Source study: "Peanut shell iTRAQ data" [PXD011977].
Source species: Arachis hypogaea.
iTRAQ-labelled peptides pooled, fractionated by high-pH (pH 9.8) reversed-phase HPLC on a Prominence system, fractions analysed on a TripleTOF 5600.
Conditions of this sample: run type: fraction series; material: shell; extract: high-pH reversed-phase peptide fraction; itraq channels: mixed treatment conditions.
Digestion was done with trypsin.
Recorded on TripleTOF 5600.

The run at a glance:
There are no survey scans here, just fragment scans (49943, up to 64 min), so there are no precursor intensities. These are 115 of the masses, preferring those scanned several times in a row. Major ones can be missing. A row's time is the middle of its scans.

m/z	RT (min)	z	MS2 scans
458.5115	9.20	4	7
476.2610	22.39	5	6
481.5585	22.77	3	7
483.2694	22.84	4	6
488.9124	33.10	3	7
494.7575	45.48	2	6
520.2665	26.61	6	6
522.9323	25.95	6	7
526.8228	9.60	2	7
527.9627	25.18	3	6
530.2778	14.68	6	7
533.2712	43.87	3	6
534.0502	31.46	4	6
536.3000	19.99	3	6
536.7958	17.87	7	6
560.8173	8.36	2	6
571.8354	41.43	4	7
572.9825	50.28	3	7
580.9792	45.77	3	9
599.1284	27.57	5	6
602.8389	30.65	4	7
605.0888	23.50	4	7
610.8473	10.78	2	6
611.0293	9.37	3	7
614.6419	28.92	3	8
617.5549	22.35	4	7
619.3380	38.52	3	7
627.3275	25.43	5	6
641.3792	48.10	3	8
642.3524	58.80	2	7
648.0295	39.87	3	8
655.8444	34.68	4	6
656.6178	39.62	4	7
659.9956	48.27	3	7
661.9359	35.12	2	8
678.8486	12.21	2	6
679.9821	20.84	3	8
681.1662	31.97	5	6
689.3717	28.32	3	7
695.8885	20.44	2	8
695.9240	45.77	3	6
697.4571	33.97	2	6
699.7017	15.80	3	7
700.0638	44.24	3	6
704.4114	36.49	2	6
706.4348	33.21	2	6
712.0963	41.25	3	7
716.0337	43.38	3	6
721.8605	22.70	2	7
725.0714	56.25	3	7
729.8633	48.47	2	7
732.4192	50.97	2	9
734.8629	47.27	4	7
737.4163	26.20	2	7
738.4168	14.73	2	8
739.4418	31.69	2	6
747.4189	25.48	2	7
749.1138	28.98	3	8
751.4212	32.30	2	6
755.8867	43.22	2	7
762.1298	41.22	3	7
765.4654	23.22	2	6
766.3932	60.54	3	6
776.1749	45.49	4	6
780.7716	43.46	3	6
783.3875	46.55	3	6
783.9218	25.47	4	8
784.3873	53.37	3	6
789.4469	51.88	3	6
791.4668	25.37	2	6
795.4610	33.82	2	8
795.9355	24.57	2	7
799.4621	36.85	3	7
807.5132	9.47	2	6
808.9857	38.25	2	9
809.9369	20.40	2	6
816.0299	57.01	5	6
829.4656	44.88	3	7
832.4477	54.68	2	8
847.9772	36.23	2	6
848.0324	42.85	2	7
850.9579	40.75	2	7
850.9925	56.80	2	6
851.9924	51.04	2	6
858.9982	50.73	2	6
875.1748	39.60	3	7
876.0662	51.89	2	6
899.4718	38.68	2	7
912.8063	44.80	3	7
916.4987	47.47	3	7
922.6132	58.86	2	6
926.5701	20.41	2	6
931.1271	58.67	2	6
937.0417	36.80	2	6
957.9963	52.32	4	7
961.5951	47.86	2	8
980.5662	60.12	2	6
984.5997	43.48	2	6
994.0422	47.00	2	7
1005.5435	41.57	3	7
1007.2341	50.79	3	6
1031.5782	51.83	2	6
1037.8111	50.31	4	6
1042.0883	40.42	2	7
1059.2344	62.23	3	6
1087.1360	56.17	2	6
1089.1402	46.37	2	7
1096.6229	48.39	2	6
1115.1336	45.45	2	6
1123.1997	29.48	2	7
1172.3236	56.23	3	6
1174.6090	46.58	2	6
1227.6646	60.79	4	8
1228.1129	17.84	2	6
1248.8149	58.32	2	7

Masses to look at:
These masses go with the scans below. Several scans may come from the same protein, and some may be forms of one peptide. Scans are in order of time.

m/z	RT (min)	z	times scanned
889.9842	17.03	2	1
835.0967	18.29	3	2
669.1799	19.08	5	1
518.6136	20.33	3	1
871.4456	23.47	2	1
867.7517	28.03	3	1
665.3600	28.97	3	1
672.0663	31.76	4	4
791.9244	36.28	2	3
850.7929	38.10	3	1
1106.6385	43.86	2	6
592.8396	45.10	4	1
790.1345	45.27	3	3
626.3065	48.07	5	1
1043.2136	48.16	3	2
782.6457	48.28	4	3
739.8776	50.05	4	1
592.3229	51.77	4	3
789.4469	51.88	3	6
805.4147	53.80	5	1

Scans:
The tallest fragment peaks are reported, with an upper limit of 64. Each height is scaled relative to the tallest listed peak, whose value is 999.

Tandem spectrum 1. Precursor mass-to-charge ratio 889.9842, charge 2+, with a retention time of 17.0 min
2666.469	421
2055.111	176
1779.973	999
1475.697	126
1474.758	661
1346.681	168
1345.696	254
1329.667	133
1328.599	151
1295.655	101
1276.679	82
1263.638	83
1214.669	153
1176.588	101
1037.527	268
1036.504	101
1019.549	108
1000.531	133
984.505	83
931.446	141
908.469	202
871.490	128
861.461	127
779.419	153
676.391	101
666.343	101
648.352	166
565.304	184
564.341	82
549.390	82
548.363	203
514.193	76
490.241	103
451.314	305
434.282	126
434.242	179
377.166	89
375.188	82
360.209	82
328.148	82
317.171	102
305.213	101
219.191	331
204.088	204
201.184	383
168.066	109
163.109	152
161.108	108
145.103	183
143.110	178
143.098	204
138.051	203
Ion assignments:
451.314,y1 +K[+304.2054]
871.490,y4 +EYQ
1000.531,y5 +E
1214.669,y7 +TL
1345.696,y8 +M
565.304,b2 +[+304.2054]-EM
666.343,b3 +T
779.419,b4 +L
908.469,b5 +E
1037.527,b6 +E
305.213,intact tag
Peptide call: [+304.2054]-EMTLEEYQK[+304.2054] 99%
From: Hyaluronan/mRNA-binding protein domain-containing protein (Ahy_A04g017818, A0A445DC77)

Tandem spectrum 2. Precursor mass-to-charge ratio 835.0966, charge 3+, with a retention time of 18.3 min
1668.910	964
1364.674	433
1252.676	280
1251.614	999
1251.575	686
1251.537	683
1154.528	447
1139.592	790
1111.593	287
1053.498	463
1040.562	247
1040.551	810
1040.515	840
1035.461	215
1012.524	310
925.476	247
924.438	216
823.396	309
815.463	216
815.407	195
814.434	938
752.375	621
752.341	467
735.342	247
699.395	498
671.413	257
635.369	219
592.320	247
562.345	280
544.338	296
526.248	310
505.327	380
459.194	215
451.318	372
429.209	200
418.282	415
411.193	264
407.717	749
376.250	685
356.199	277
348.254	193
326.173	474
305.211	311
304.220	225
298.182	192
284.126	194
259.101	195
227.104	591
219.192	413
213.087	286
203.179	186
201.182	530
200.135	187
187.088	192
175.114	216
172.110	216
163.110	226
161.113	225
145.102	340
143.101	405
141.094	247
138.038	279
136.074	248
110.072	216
Ion assignments:
823.396,y7
924.438,y8 +T
1053.498,y9 +E
1154.528,y10 +T
1251.575,y11 +P
1364.674,y12 +L
505.327,b2 +[+304.2054]-LS
562.345,b3 +G
814.434,b5 +HD
407.717,b5(2+)
1040.515,b7 +PE
1139.592,b8 +V
1252.676,b9 +L
735.342,y6-NH3
1035.461,y9-H2O
544.338,b3-H2O
1111.593,a8
110.072,imm(H)
136.074,imm(Y)
305.211,intact tag
Peptide call: [+304.2054]-LSGHDPEVLPTETAPEYSTR 99%
From: MBD domain-containing protein (Ahy_A05g024608, A0A445D642)

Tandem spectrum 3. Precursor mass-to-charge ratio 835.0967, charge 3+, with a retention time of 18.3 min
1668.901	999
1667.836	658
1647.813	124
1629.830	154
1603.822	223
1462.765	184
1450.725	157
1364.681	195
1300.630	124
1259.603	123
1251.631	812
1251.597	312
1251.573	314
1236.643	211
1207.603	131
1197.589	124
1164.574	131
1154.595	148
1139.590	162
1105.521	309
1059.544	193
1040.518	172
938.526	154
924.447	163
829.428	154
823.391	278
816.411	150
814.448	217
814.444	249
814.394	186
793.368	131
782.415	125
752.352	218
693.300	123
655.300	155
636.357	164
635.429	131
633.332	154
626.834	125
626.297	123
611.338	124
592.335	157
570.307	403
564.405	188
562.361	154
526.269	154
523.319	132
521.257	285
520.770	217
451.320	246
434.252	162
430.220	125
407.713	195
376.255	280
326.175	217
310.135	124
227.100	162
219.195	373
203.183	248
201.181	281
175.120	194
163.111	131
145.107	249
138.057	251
Same precursor as scan 2 and at about the same time. The peaks in common include that scan's b5, b7, b8, y7, y8, y11 and y12.
Ion assignments:
175.120,y1 +R
526.269,y4 +YST
655.300,y5 +E
752.352,y6 +P
823.391,y7 +A
924.447,y8 +T
1251.597,y11 +PTE
626.297,y11(2+)
1364.681,y12 +L
562.361,b3 +[+304.2054]-LSG
814.444,b5 +HD
1040.518,b7 +PE
520.770,b7(2+)
1139.590,b8 +V
570.307,b8(2+)
626.834,b9(2+) +L
829.428,precursor-NH3(3+)
Peptide call: [+304.2054]-LSGHDPEVLPTETAPEYSTR 99%
From: MBD domain-containing protein (Ahy_A05g024608, A0A445D642)

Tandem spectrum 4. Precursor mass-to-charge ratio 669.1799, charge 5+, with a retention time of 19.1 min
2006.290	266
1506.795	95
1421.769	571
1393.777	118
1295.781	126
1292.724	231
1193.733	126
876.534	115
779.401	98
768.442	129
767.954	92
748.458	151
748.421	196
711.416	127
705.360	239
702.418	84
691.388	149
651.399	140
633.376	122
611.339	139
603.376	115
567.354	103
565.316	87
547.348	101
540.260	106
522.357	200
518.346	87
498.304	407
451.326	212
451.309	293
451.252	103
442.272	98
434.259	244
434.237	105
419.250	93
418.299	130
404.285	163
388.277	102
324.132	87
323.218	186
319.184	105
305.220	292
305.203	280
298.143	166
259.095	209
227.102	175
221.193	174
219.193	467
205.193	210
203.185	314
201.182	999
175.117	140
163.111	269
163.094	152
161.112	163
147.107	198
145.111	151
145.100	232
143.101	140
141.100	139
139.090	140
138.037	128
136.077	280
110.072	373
Ion assignments:
451.326,y1 +K[+304.2054]
522.357,y2 +A
651.399,y3 +E
748.458,y4 +P
1295.781,y6 +DK[+304.2054]
434.259,b1 +[+304.2054]-E
498.304,b3(2+) +EK[+304.2054]
611.339,b5(2+) +PE
1292.724,b6 +A
1421.769,b7 +E
633.376,y3-H2O
1393.777,a7
298.143,int PEA
Peptide call: [+304.2054]-EEK[+304.2054]PEAELVATQLDK[+304.2054]PEAK[+304.2054] 99%
From: Uncharacterized protein (Ahy_A09g045038, A0A445BLD8)

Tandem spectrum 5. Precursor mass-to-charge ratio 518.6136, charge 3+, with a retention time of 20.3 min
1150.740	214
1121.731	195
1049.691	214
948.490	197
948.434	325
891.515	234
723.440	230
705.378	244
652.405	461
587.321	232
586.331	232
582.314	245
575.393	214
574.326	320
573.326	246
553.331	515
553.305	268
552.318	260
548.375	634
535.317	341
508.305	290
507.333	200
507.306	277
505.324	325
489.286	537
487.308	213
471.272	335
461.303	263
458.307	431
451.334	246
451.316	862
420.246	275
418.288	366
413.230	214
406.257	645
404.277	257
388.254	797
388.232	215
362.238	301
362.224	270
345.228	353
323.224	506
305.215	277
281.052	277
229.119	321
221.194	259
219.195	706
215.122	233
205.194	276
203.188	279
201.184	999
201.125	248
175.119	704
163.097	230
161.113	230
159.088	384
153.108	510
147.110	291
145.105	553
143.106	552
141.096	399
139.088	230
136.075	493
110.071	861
Ion assignments:
175.119,y1 +R
345.228,y3 +AV
458.307,y4 +L
573.326,y5 +D
948.434,y8 +EDM
406.257,b1 +[+304.2054]-T
507.306,b2 +T
Peptide call: [+304.2054]-TTVEDMDLAVR 45%; alternatively [+304.2054]-TTVEDMDIAVR 45%
From: glucomannan 4-beta-mannosyltransferase (Ahy_A03g016994, A0A445E4W7)

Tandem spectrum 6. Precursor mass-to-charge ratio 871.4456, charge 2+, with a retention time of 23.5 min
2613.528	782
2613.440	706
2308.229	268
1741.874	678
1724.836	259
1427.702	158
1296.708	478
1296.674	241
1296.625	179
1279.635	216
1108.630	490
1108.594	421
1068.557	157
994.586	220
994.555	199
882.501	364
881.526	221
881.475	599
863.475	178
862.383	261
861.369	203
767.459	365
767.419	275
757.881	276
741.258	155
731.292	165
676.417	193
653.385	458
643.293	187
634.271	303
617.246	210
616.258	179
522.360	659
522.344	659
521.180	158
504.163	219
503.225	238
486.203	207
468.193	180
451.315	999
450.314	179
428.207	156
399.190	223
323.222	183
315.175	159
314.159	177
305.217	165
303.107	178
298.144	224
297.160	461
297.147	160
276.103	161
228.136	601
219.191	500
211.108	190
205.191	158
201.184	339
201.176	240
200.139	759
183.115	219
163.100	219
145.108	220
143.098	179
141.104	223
Ion assignments:
451.315,y1 +K[+304.2054]
522.360,y2 +A
653.385,y3 +M
767.419,y4 +N
881.475,y5 +N
994.555,y6 +L
1108.594,y7 +N
1296.674,y9 +GM
1427.702,y10 +M
757.881,y11(2+) +S
228.136,b2 +NI
503.225,b5 +SMG
634.271,b6 +M
1279.635,y9-NH3
211.108,b2-NH3
297.160,b3-H2O
298.144,b3-NH3
486.203,b5-NH3
616.258,b6-H2O
617.246,b6-NH3
731.292,b7-NH3
200.139,a2
Peptide call: NISMGMNLNNMAK[+304.2054] 99%
From: DNA sliding clamp PCNA (Ahy_A06g026732, A0A445CLH1)

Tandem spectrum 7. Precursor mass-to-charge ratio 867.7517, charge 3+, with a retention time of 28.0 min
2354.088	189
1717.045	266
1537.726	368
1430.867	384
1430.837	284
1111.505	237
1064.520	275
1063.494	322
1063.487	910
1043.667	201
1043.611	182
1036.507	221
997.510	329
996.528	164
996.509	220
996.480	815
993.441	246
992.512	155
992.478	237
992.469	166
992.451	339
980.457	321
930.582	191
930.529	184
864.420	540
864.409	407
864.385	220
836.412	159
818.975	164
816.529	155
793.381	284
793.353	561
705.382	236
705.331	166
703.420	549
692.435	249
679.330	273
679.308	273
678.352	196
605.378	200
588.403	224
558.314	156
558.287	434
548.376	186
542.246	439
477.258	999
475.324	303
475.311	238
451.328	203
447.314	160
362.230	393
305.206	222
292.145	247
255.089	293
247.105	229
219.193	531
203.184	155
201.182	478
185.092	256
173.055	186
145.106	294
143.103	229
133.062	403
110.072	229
Ion assignments:
133.062,y1 +N
247.105,y3 +GG
558.287,y6 +PTL
996.480,y10
1111.505,y11 +D
1537.726,y15
362.230,b1 +[+304.2054]-G
477.258,b2 +N[+0.9840]
173.055,y2-NH3
542.246,int PSIED
110.072,imm(H)
Peptide call: [+304.2054]-GN[+0.9840]SNNAQAPSIEDPGHFPTLGGN selected as M+2 60%
From: Hyaluronan/mRNA-binding protein domain-containing protein (Ahy_A04g017818, A0A445DC77), if the peptide is right

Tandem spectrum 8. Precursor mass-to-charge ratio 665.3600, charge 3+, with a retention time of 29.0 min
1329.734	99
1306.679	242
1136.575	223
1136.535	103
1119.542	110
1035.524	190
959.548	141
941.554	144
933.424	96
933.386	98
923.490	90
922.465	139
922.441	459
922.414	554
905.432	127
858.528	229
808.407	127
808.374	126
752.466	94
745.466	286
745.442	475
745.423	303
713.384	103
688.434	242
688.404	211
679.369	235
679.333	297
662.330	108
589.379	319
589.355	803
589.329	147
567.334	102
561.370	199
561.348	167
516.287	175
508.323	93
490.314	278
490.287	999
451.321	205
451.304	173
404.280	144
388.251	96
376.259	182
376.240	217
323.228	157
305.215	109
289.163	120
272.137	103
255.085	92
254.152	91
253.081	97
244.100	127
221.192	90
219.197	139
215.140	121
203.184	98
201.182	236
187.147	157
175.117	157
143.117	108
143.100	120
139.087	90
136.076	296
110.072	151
Ion assignments:
175.117,y1 +R
289.163,y2 +N
516.287,y4 +QV
808.407,y6 +EY
922.441,y7 +N
1035.524,y8 +I
1136.575,y9 +T
1306.679,y11 +GI
490.287,b2 +[+304.2054]-AN
589.355,b3 +V
688.434,b4 +V
745.442,b5 +G
858.528,b6 +I
272.137,y2-NH3
662.330,y5-NH3
1119.542,y9-NH3
941.554,b7-H2O
561.370,a3
215.140,int IT
136.076,imm(Y)
305.215,intact tag
Peptide call: [+304.2054]-ANVVGITINEYQVNR 99%
From: Methyltransferase (Ahy_A07g034760, A0A445CCX5)

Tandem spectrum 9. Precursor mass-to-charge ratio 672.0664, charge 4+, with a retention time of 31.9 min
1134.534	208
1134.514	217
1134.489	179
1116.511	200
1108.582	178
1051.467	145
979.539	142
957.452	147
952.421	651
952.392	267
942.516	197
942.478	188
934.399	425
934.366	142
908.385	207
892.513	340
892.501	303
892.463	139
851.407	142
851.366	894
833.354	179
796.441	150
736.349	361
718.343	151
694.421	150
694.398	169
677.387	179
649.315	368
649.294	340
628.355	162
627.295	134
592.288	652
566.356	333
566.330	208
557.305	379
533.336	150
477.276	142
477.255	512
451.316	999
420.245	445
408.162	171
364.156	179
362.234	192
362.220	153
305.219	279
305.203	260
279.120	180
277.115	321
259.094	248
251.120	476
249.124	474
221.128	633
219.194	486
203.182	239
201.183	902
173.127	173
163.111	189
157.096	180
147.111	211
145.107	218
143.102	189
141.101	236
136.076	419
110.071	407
Ion assignments:
451.316,y1 +K[+304.2054]
566.356,y2 +D
694.398,y3 +Q
892.501,y5 +PT
979.539,y6 +S
1108.582,y7 +E
362.234,b1 +[+304.2054]-G
477.255,b2 +D
592.288,b3 +D
649.315,b4 +G
736.349,b5 +S
851.366,b6 +D
952.421,b7 +T
1051.467,b8 +V
677.387,y3-NH3
718.343,b5-H2O
833.354,b6-H2O
934.399,b7-H2O
1134.514,b9-H2O
Peptide call: [+304.2054]-GDDGSDTVTFMFESPTQDK[+304.2054] 99%
From: DNA sliding clamp PCNA (Ahy_A06g026732, A0A445CLH1)

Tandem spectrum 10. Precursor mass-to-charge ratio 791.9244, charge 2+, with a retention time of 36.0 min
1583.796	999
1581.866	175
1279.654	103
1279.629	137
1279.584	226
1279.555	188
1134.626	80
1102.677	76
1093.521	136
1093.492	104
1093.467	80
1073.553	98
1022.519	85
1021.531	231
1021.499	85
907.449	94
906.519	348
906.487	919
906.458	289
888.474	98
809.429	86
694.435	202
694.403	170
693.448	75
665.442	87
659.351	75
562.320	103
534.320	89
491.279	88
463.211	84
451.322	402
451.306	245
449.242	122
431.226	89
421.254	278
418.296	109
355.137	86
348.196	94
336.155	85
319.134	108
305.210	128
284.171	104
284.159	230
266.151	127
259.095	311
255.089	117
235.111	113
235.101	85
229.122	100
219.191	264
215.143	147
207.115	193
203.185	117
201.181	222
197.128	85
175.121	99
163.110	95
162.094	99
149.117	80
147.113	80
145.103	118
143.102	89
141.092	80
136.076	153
Ion assignments:
451.322,y1 +K[+304.2054]
694.435,y3 +GW
906.487,y5 +PD
1021.531,y6 +D
1134.626,y7 +L
215.143,b2 +IT
449.242,b4 +SF
562.320,b5 +L
888.474,y5-H2O
197.128,b2-H2O
284.159,b3-H2O
431.226,b4-H2O
659.351,b6-H2O
336.155,int TSF
348.196,int SFL
Peptide call: ITSFLDPDGWK[+304.2054] 99%
From: lactoylglutathione lyase (Ahy_A01g000788, A0A445EL39)

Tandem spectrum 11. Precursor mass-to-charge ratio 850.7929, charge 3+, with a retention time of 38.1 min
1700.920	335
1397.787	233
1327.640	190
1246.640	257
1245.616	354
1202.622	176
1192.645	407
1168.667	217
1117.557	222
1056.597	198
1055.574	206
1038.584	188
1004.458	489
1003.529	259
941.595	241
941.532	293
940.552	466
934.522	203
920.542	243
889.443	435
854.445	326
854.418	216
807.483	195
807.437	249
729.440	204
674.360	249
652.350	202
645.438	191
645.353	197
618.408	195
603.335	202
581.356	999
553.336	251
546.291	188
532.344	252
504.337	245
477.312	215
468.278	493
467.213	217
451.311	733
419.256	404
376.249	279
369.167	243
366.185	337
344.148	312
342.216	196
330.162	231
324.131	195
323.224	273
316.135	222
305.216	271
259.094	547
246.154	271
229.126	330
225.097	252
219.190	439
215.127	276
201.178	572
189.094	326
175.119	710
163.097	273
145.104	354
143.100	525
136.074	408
Ion assignments:
175.119,y1 +R
246.154,y2 +A
546.291,y5 +TAQ
674.360,y6 +Q
889.443,y8 +SQ
1004.458,y9 +D
1117.557,y10 +L
1245.616,y12 +GA
468.278,b1 +[+304.2054]-Y
581.356,b2 +L
920.542,b5 +PEL
1192.645,b8 +TGN
229.126,y2-NH3
136.074,imm(Y)
Peptide call: [+304.2054]-YLPELTGNIGALDSQQTAQAR 99%
From: Myeloid leukemia factor (Ahy_A01g002669, A0A445ER41)

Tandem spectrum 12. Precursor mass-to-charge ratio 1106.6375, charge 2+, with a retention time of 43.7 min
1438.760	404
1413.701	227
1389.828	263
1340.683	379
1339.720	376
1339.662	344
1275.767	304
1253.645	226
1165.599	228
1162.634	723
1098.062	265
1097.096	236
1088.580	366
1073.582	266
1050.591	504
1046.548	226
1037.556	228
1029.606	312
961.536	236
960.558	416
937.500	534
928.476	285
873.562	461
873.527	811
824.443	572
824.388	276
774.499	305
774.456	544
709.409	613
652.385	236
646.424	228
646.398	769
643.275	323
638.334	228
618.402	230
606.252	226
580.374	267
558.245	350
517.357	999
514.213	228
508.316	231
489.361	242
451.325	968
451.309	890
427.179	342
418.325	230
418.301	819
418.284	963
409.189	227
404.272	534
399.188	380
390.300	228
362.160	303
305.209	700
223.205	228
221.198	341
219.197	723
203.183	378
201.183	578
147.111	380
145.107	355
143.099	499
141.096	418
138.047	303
Ion assignments:
451.325,y1 +K[+304.2054]
709.409,y3 +EE
824.443,y4 +D
937.500,y5 +I
1050.591,y6 +I
1165.599,y7 +D
1339.662,y9 +SS
1438.760,y10 +V
418.301,b1 +[+304.2054]-L
517.357,b2 +V
646.398,b3 +E
774.456,b4 +Q
873.527,b5 +V
960.558,b6 +S
1162.634,b8 +SD
1029.606,b7-H2O
390.300,a1
489.361,a2
618.402,a3
305.209,intact tag
Peptide call: [+304.2054]-LVEQVSSDIIDEEK[+304.2054] 99%
From: Uncharacterized protein (Ahy_A09g045038, A0A445BLD8)

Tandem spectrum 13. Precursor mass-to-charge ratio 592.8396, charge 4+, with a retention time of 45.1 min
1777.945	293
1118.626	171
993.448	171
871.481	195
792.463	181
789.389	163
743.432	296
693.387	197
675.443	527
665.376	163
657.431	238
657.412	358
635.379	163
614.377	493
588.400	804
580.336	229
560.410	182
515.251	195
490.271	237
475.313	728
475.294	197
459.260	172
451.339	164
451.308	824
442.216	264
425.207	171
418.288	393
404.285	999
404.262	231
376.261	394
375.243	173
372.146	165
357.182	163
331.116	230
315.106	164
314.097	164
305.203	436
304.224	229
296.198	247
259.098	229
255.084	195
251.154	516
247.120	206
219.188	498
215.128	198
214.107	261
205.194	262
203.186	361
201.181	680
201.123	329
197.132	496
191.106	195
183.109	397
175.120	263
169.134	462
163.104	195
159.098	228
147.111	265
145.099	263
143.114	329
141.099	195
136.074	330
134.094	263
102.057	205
Ion assignments:
614.377,y2 +YK[+304.2054]
743.432,y3 +E
404.285,b1 +[+304.2054]-V
475.313,b2 +A
588.400,b3 +I
675.443,b4 +S
1118.626,b8
657.431,b4-H2O
560.410,a3
296.198,int PVV
136.074,imm(Y)
Peptide call: [+304.2054]-VAISLSNELPVVVEYK[+304.2054] 90%
From: a variant or close relative of DNA sliding clamp PCNA (Ahy_A06g026732, A0A445CLH1)

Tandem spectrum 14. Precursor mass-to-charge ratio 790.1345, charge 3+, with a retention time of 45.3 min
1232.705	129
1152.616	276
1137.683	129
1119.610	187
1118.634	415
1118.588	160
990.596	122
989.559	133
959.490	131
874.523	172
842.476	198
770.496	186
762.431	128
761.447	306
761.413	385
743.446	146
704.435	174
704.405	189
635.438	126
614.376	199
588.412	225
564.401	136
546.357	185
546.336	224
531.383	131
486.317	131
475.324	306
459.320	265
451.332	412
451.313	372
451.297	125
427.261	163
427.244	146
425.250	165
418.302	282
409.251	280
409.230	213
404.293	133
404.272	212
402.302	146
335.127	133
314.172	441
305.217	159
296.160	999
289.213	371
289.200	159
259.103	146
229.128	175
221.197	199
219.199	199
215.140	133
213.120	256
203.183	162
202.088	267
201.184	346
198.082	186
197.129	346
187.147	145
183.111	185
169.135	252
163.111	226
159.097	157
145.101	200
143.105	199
The same neutral mass as scan 13, at another charge and at about the same time. The peaks in common include that scan's b2, b3, b8 and y2.
Ion assignments:
451.313,y1 +K[+304.2054]
614.376,y2 +Y
842.476,y4 +VE
1137.683,y7 +PVV
475.324,b2 +[+304.2054]-VA
588.412,b3 +I
1118.634,b8
770.496,b5-H2O
Peptide call: [+304.2054]-VAISLSNELPVVVEYK[+304.2054] 90%
From: a variant or close relative of DNA sliding clamp PCNA (Ahy_A06g026732, A0A445CLH1)

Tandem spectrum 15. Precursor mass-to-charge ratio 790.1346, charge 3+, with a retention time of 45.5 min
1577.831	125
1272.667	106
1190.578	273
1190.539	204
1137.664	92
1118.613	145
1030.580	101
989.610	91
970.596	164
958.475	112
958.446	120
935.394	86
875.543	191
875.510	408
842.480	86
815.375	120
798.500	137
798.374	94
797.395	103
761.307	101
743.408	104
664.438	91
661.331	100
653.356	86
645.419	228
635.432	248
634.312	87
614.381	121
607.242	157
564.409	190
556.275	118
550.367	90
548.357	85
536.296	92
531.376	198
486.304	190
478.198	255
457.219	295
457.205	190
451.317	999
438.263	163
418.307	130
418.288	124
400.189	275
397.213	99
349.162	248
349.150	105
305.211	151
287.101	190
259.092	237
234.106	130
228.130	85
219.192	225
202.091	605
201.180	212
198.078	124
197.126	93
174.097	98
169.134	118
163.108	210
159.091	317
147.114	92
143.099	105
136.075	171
The same precursor as scan 14 and at about the same time. The peaks in common include that scan's b8, y1, y2, y4 and y7.
Ion assignments:
451.317,y1 +K[+304.2054]
614.381,y2 +Y
743.408,y3 +E
842.480,y4 +V
1137.664,y7 +PVV
875.543,b6
989.610,b7 +N
1118.613,b8 +E
136.075,imm(Y)
305.211,intact tag
Peptide call: [+304.2054]-VAISLSNELPVVVEYK[+304.2054] 90%
From: a variant or close relative of DNA sliding clamp PCNA (Ahy_A06g026732, A0A445CLH1)

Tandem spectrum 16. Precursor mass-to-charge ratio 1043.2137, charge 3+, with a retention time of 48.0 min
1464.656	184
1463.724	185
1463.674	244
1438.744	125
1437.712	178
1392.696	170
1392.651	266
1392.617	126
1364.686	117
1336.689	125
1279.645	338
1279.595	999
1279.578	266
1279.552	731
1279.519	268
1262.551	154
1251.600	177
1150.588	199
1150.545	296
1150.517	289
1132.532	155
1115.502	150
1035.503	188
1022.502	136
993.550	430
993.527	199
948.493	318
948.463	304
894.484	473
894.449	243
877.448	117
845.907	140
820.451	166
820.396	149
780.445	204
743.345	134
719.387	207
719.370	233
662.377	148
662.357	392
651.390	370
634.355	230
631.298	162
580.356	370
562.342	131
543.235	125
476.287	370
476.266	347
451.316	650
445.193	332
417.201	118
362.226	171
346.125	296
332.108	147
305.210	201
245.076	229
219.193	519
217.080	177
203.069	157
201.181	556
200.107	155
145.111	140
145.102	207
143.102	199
Ion assignments:
451.316,y1 +K[+304.2054]
580.356,y2 +E
651.390,y3 +A
780.445,y4 +E
894.484,y5 +N
993.550,y6 +V
1336.689,y9 +DEV
1437.712,y10 +T
662.357,b3 +[+304.2054]-GNW
719.370,b4 +G
948.493,b6 +TQ
1035.503,b7 +S
1150.545,b8 +D
1279.578,b9 +E
1392.651,b10 +I
1463.724,b11 +A
562.342,y2-H2O
877.448,y5-NH3
1132.532,b8-H2O
1262.551,b9-NH3
634.355,a3
332.108,int SDE
346.125,int TDE
445.193,int SDEI
305.210,intact tag
Peptide call: [+304.2054]-GNWGTQSDEIAQVTDEVVNEAEK[+304.2054] 99%
From: Hyaluronan/mRNA-binding protein domain-containing protein (Ahy_A04g017818, A0A445DC77)

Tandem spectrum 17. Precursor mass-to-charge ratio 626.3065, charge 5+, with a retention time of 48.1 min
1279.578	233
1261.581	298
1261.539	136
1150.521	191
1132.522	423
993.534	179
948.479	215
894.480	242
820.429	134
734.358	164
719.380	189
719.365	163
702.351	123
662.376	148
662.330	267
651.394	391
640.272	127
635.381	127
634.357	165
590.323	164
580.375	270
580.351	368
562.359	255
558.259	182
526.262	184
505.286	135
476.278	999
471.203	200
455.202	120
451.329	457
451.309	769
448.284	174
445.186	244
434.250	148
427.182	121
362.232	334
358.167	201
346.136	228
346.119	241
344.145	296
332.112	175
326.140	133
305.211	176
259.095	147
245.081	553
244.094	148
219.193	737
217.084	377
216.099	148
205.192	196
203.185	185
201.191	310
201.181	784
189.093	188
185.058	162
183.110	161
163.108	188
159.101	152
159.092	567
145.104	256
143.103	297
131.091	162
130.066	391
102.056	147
Same neutral mass as scan 16, at another charge and at about the same time. Shared peaks include scan 16's b6, b8, b9, y1, y2, y3, y5 and y6.
Ion assignments:
451.309,y1 +K[+304.2054]
580.351,y2 +E
651.394,y3 +A
894.480,y5 +NE
993.534,y6 +V
719.365,y10(2+)
362.232,b1 +[+304.2054]-G
476.278,b2 +N
719.380,b4 +WG
820.429,b5 +T
948.479,b6 +Q
1150.521,b8 +SD
1279.578,b9 +E
562.359,y2-H2O
702.351,b4-NH3
1132.522,b8-H2O
1261.581,b9-H2O
448.284,a2
634.357,a3
344.145,int DEV
159.092,imm(W)
305.211,intact tag
Peptide call: [+304.2054]-GNWGTQSDEIAQVTDEVVNEAEK[+304.2054] 99%
From: Hyaluronan/mRNA-binding protein domain-containing protein (Ahy_A04g017818, A0A445DC77)

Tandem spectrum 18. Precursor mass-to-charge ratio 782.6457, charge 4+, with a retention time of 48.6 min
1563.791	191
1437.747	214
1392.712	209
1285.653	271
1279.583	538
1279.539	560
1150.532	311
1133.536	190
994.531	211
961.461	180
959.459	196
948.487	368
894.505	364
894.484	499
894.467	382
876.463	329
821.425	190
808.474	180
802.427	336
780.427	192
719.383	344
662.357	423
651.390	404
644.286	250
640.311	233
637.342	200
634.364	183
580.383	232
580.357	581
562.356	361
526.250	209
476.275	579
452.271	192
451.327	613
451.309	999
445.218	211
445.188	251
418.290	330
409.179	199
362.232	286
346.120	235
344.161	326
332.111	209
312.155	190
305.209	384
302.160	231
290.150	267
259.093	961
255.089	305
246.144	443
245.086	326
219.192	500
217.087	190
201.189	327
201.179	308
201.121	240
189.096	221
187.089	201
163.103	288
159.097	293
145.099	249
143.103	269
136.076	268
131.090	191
Same neutral mass as scan 17, at another charge. The peaks in common include scan 17's b2, b4, b6, b8, b9, y2, y3 and y5.
Ion assignments:
451.327,y1 +K[+304.2054]
580.357,y2 +E
651.390,y3 +A
780.427,y4 +E
894.484,y5 +N
1437.747,y10
362.232,b1 +[+304.2054]-G
476.275,b2 +N
662.357,b3 +W
719.383,b4 +G
948.487,b6 +TQ
1150.532,b8 +SD
1279.583,b9 +E
562.356,y2-H2O
876.463,y5-H2O
802.427,b5-H2O
1133.536,b8-NH3
634.364,a3
332.111,int SDE
305.209,intact tag
Peptide call: [+304.2054]-GNWGTQSDEIAQVTDEVVNEAEK[+304.2054] 99%
From: Hyaluronan/mRNA-binding protein domain-containing protein (Ahy_A04g017818, A0A445DC77)

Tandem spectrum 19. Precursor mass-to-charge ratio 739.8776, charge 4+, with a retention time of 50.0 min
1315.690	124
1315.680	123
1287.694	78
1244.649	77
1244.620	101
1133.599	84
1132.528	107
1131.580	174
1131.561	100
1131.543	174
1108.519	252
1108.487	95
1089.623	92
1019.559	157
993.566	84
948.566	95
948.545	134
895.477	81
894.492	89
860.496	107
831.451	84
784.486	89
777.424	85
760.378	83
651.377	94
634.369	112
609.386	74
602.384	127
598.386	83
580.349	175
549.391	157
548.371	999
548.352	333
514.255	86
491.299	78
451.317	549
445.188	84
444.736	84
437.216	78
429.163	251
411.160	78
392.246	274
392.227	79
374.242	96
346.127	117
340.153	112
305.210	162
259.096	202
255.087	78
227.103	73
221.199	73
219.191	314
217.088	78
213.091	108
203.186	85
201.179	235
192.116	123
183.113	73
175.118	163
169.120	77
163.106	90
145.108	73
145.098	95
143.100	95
Against scan 17, the neutral mass is about 171.01 Da lighter. The peaks in common include that scan's y1, y2 and y5.
Ion assignments:
451.317,y1 +K[+304.2054]
580.349,y2 +E
894.492,y5 +NEA
993.566,y6 +V
491.299,b1 +[+304.2054]-W
777.424,b4 +GTQ
1108.519,b7 +SDE
634.369,y3-NH3
760.378,b4-NH3
Peptide call: [+304.2054]-WGTQSDEIAQVTDEVVNEAEK[+304.2054] 90%
From: Hyaluronan/mRNA-binding protein domain-containing protein (Ahy_A04g017818, A0A445DC77)

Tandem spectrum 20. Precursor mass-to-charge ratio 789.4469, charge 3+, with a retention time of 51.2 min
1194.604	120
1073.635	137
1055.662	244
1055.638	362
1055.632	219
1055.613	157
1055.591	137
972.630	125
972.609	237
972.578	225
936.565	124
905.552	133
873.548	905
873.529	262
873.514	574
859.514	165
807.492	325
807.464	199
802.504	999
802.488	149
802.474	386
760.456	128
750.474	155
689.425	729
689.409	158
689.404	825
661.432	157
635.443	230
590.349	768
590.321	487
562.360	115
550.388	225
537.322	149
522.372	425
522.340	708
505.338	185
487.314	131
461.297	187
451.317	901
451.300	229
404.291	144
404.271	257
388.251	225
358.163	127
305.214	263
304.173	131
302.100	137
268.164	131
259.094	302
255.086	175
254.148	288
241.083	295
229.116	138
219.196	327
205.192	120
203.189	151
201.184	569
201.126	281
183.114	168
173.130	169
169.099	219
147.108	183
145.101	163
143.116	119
Ion assignments:
451.317,y1 +K[+304.2054]
635.443,y3 +IA
750.474,y4 +D
807.492,y5 +G
1194.604,y8 +EEE
461.297,b2 +[+304.2054]-VG
590.349,b3 +E
689.409,b4 +V
802.504,b5 +I
873.529,b6 +A
972.609,b7 +V
1073.635,b8 +T
505.338,y2-NH3
1055.638,b8-H2O
562.360,a3
302.100,int EGD
358.163,int VEE
305.214,intact tag
Peptide call: [+304.2054]-VGEVIAVTVEEEGDIAK[+304.2054] 99%
From: a variant or close relative of Acetyltransferase component of pyruvate dehydrogenase complex (Ahy_B09g095838, A0A444XGN0)

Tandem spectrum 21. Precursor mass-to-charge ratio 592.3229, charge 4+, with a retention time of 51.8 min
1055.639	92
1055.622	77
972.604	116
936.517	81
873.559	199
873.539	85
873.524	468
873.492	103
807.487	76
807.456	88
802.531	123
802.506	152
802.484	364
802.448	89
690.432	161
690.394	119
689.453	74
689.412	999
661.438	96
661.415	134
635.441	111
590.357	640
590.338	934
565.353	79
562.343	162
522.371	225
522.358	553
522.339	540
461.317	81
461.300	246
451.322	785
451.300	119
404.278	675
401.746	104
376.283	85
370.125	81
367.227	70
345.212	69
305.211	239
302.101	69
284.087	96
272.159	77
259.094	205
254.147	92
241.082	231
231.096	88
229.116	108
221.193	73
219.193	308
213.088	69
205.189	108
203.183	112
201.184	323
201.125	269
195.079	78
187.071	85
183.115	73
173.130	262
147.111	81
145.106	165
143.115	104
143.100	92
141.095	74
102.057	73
The same neutral mass as scan 20, at another charge. The peaks in common include that scan's b3, b4, b5, b6, b7, y1, y3 and y5.
Ion assignments:
451.322,y1 +K[+304.2054]
522.358,y2 +A
635.441,y3 +I
807.487,y5 +GD
936.517,y6 +E
404.278,b1 +[+304.2054]-V
461.300,b2 +G
590.338,b3 +E
689.412,b4 +V
802.506,b5 +I
873.539,b6 +A
972.604,b7 +V
367.227,y4-NH3(2+)
1055.639,b8-H2O
376.283,a1
562.343,a3
661.415,a4
173.130,int VT-CO
183.115,int VT-H2O
187.071,int GE
201.125,int VT
229.116,int EV
231.096,int EE-CO
241.082,int EE-H2O
259.094,int EE
272.159,int AVT
102.057,imm(E)
305.211,intact tag
Peptide call: [+304.2054]-VGEVIAVTVEEEGDIAK[+304.2054] 99%
From: a variant or close relative of Acetyltransferase component of pyruvate dehydrogenase complex (Ahy_B09g095838, A0A444XGN0)

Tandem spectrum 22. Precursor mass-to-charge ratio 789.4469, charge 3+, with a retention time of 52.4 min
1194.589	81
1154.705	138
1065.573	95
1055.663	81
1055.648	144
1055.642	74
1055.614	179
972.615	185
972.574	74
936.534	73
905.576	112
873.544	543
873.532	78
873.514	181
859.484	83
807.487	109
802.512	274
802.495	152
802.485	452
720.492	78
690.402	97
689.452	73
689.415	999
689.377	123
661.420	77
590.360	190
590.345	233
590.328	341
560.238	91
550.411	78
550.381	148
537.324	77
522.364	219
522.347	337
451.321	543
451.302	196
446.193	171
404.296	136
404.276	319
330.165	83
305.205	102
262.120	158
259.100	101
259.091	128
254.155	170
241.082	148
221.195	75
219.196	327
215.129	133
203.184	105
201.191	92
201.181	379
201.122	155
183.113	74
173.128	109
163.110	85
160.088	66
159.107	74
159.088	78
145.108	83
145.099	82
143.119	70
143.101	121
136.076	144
The same precursor as scan 20. Shared peaks include that scan's b3, b4, b5, b6, b7, y1 and y5.
Ion assignments:
451.321,y1 +K[+304.2054]
522.347,y2 +A
807.487,y5 +GDI
936.534,y6 +E
1065.573,y7 +E
404.276,b1 +[+304.2054]-V
590.345,b3 +GE
689.415,b4 +V
802.495,b5 +I
873.532,b6 +A
972.615,b7 +V
1055.642,b8-H2O
1154.705,b9-H2O
661.420,a4
330.165,int TVE
Peptide call: [+304.2054]-VGEVIAVTVEEEGDIAK[+304.2054] 99%
From: a variant or close relative of Acetyltransferase component of pyruvate dehydrogenase complex (Ahy_B09g095838, A0A444XGN0)

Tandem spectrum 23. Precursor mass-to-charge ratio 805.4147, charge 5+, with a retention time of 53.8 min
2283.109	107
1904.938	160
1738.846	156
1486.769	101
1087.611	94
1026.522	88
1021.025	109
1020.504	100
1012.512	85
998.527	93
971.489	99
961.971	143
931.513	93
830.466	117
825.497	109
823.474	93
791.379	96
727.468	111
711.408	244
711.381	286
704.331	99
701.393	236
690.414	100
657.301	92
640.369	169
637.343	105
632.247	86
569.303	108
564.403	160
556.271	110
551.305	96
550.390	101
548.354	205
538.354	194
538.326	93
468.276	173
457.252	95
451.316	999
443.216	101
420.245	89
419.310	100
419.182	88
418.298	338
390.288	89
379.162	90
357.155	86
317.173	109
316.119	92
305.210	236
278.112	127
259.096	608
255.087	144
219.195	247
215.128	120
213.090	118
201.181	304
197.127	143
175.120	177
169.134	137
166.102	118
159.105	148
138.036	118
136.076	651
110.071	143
Ion assignments:
451.316,y1 +K[+304.2054]
538.354,y2 +S
830.466,y4 +EY
931.513,y5 +T
1087.611,y7 +GV
468.276,b1 +[+304.2054]-Y
640.369,b3 +TA
711.408,b4 +A
1738.846,b13
1020.504,b16(2+) +TTV
457.252,y5-H2O(2+)
551.305,b2-H2O
961.971,b15-H2O(2+)
316.119,int GEE
379.162,int TYN
110.071,imm(H)
136.076,imm(Y)
Peptide call: [+304.2054]-YTAALLGYGEEHETTVLELTYNYGVTEYSK[+304.2054] 90%
From: lactoylglutathione lyase (Ahy_A01g000788, A0A445EL39)

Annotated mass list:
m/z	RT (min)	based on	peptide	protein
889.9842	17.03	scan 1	[+304.2054]-EMTLEEYQK[+304.2054]	Hyaluronan/mRNA-binding protein domain-containing protein (A0A445DC77)
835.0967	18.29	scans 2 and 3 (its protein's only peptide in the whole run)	[+304.2054]-LSGHDPEVLPTETAPEYSTR	MBD domain-containing protein (A0A445D642) (rests on one peptide)
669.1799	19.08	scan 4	[+304.2054]-EEK[+304.2054]PEAELVATQLDK[+304.2054]PEAK[+304.2054]	Uncharacterized protein (A0A445BLD8)
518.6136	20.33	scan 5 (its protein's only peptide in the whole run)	[+304.2054]-TTVEDMDLAVR (I or L uncertain)	glucomannan 4-beta-mannosyltransferase (A0A445E4W7) (rests on one peptide)
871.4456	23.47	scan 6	NISMGMNLNNMAK[+304.2054]	DNA sliding clamp PCNA (A0A445CLH1)
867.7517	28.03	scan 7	[+304.2054]-GN[+0.9840]SNNAQAPSIEDPGHFPTLGGN selected as M+2 (uncertain)	Hyaluronan/mRNA-binding protein domain-containing protein (A0A445DC77), if the peptide is right
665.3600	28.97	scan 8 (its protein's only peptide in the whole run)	[+304.2054]-ANVVGITINEYQVNR	Methyltransferase (A0A445CCX5) (rests on one peptide)
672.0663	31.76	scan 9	[+304.2054]-GDDGSDTVTFMFESPTQDK[+304.2054]	DNA sliding clamp PCNA (A0A445CLH1)
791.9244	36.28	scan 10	ITSFLDPDGWK[+304.2054]	lactoylglutathione lyase (A0A445EL39)
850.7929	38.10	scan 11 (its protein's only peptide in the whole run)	[+304.2054]-YLPELTGNIGALDSQQTAQAR	Myeloid leukemia factor (A0A445ER41) (rests on one peptide)
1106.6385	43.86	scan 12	[+304.2054]-LVEQVSSDIIDEEK[+304.2054]	Uncharacterized protein (A0A445BLD8)
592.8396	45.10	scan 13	[+304.2054]-VAISLSNELPVVVEYK[+304.2054]	a variant or close relative of DNA sliding clamp PCNA (A0A445CLH1)
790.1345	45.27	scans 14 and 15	[+304.2054]-VAISLSNELPVVVEYK[+304.2054]	a variant or close relative of DNA sliding clamp PCNA (A0A445CLH1)
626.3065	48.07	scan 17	[+304.2054]-GNWGTQSDEIAQVTDEVVNEAEK[+304.2054]	Hyaluronan/mRNA-binding protein domain-containing protein (A0A445DC77)
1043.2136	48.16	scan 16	[+304.2054]-GNWGTQSDEIAQVTDEVVNEAEK[+304.2054]	Hyaluronan/mRNA-binding protein domain-containing protein (A0A445DC77)
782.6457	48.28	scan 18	[+304.2054]-GNWGTQSDEIAQVTDEVVNEAEK[+304.2054]	Hyaluronan/mRNA-binding protein domain-containing protein (A0A445DC77)
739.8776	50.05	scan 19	[+304.2054]-WGTQSDEIAQVTDEVVNEAEK[+304.2054]	Hyaluronan/mRNA-binding protein domain-containing protein (A0A445DC77)
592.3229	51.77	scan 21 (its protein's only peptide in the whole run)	[+304.2054]-VGEVIAVTVEEEGDIAK[+304.2054]	a variant or close relative of Acetyltransferase component of pyruvate dehydrogenase complex (A0A444XGN0) (rests on one peptide)
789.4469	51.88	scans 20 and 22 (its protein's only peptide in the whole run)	[+304.2054]-VGEVIAVTVEEEGDIAK[+304.2054]	a variant or close relative of Acetyltransferase component of pyruvate dehydrogenase complex (A0A444XGN0) (rests on one peptide)
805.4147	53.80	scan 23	[+304.2054]-YTAALLGYGEEHETTVLELTYNYGVTEYSK[+304.2054]	lactoylglutathione lyase (A0A445EL39)

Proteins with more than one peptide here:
- Scans 1, 16, 17, 18 and 19: 3 peptides of Hyaluronan/mRNA-binding protein domain-containing protein (Ahy_A04g017818, A0A445DC77). These scans cover residues 184-206 and 239-247 of its 366 residues. Scan 7 may belong here too.
- Scans 4 and 12: 2 peptides of Uncharacterized protein (Ahy_A09g045038, A0A445BLD8). These scans cover residues 208-226 and 580-593 of its 759 residues.
- Scans 6, 9, 13, 14 and 15: 3 peptides of DNA sliding clamp PCNA (Ahy_A06g026732, A0A445CLH1) or of its close relatives.
- Scans 10 and 23: 2 peptides of lactoylglutathione lyase (Ahy_A01g000788, A0A445EL39). These scans cover residues 181-210 and 256-266 of its 280 residues.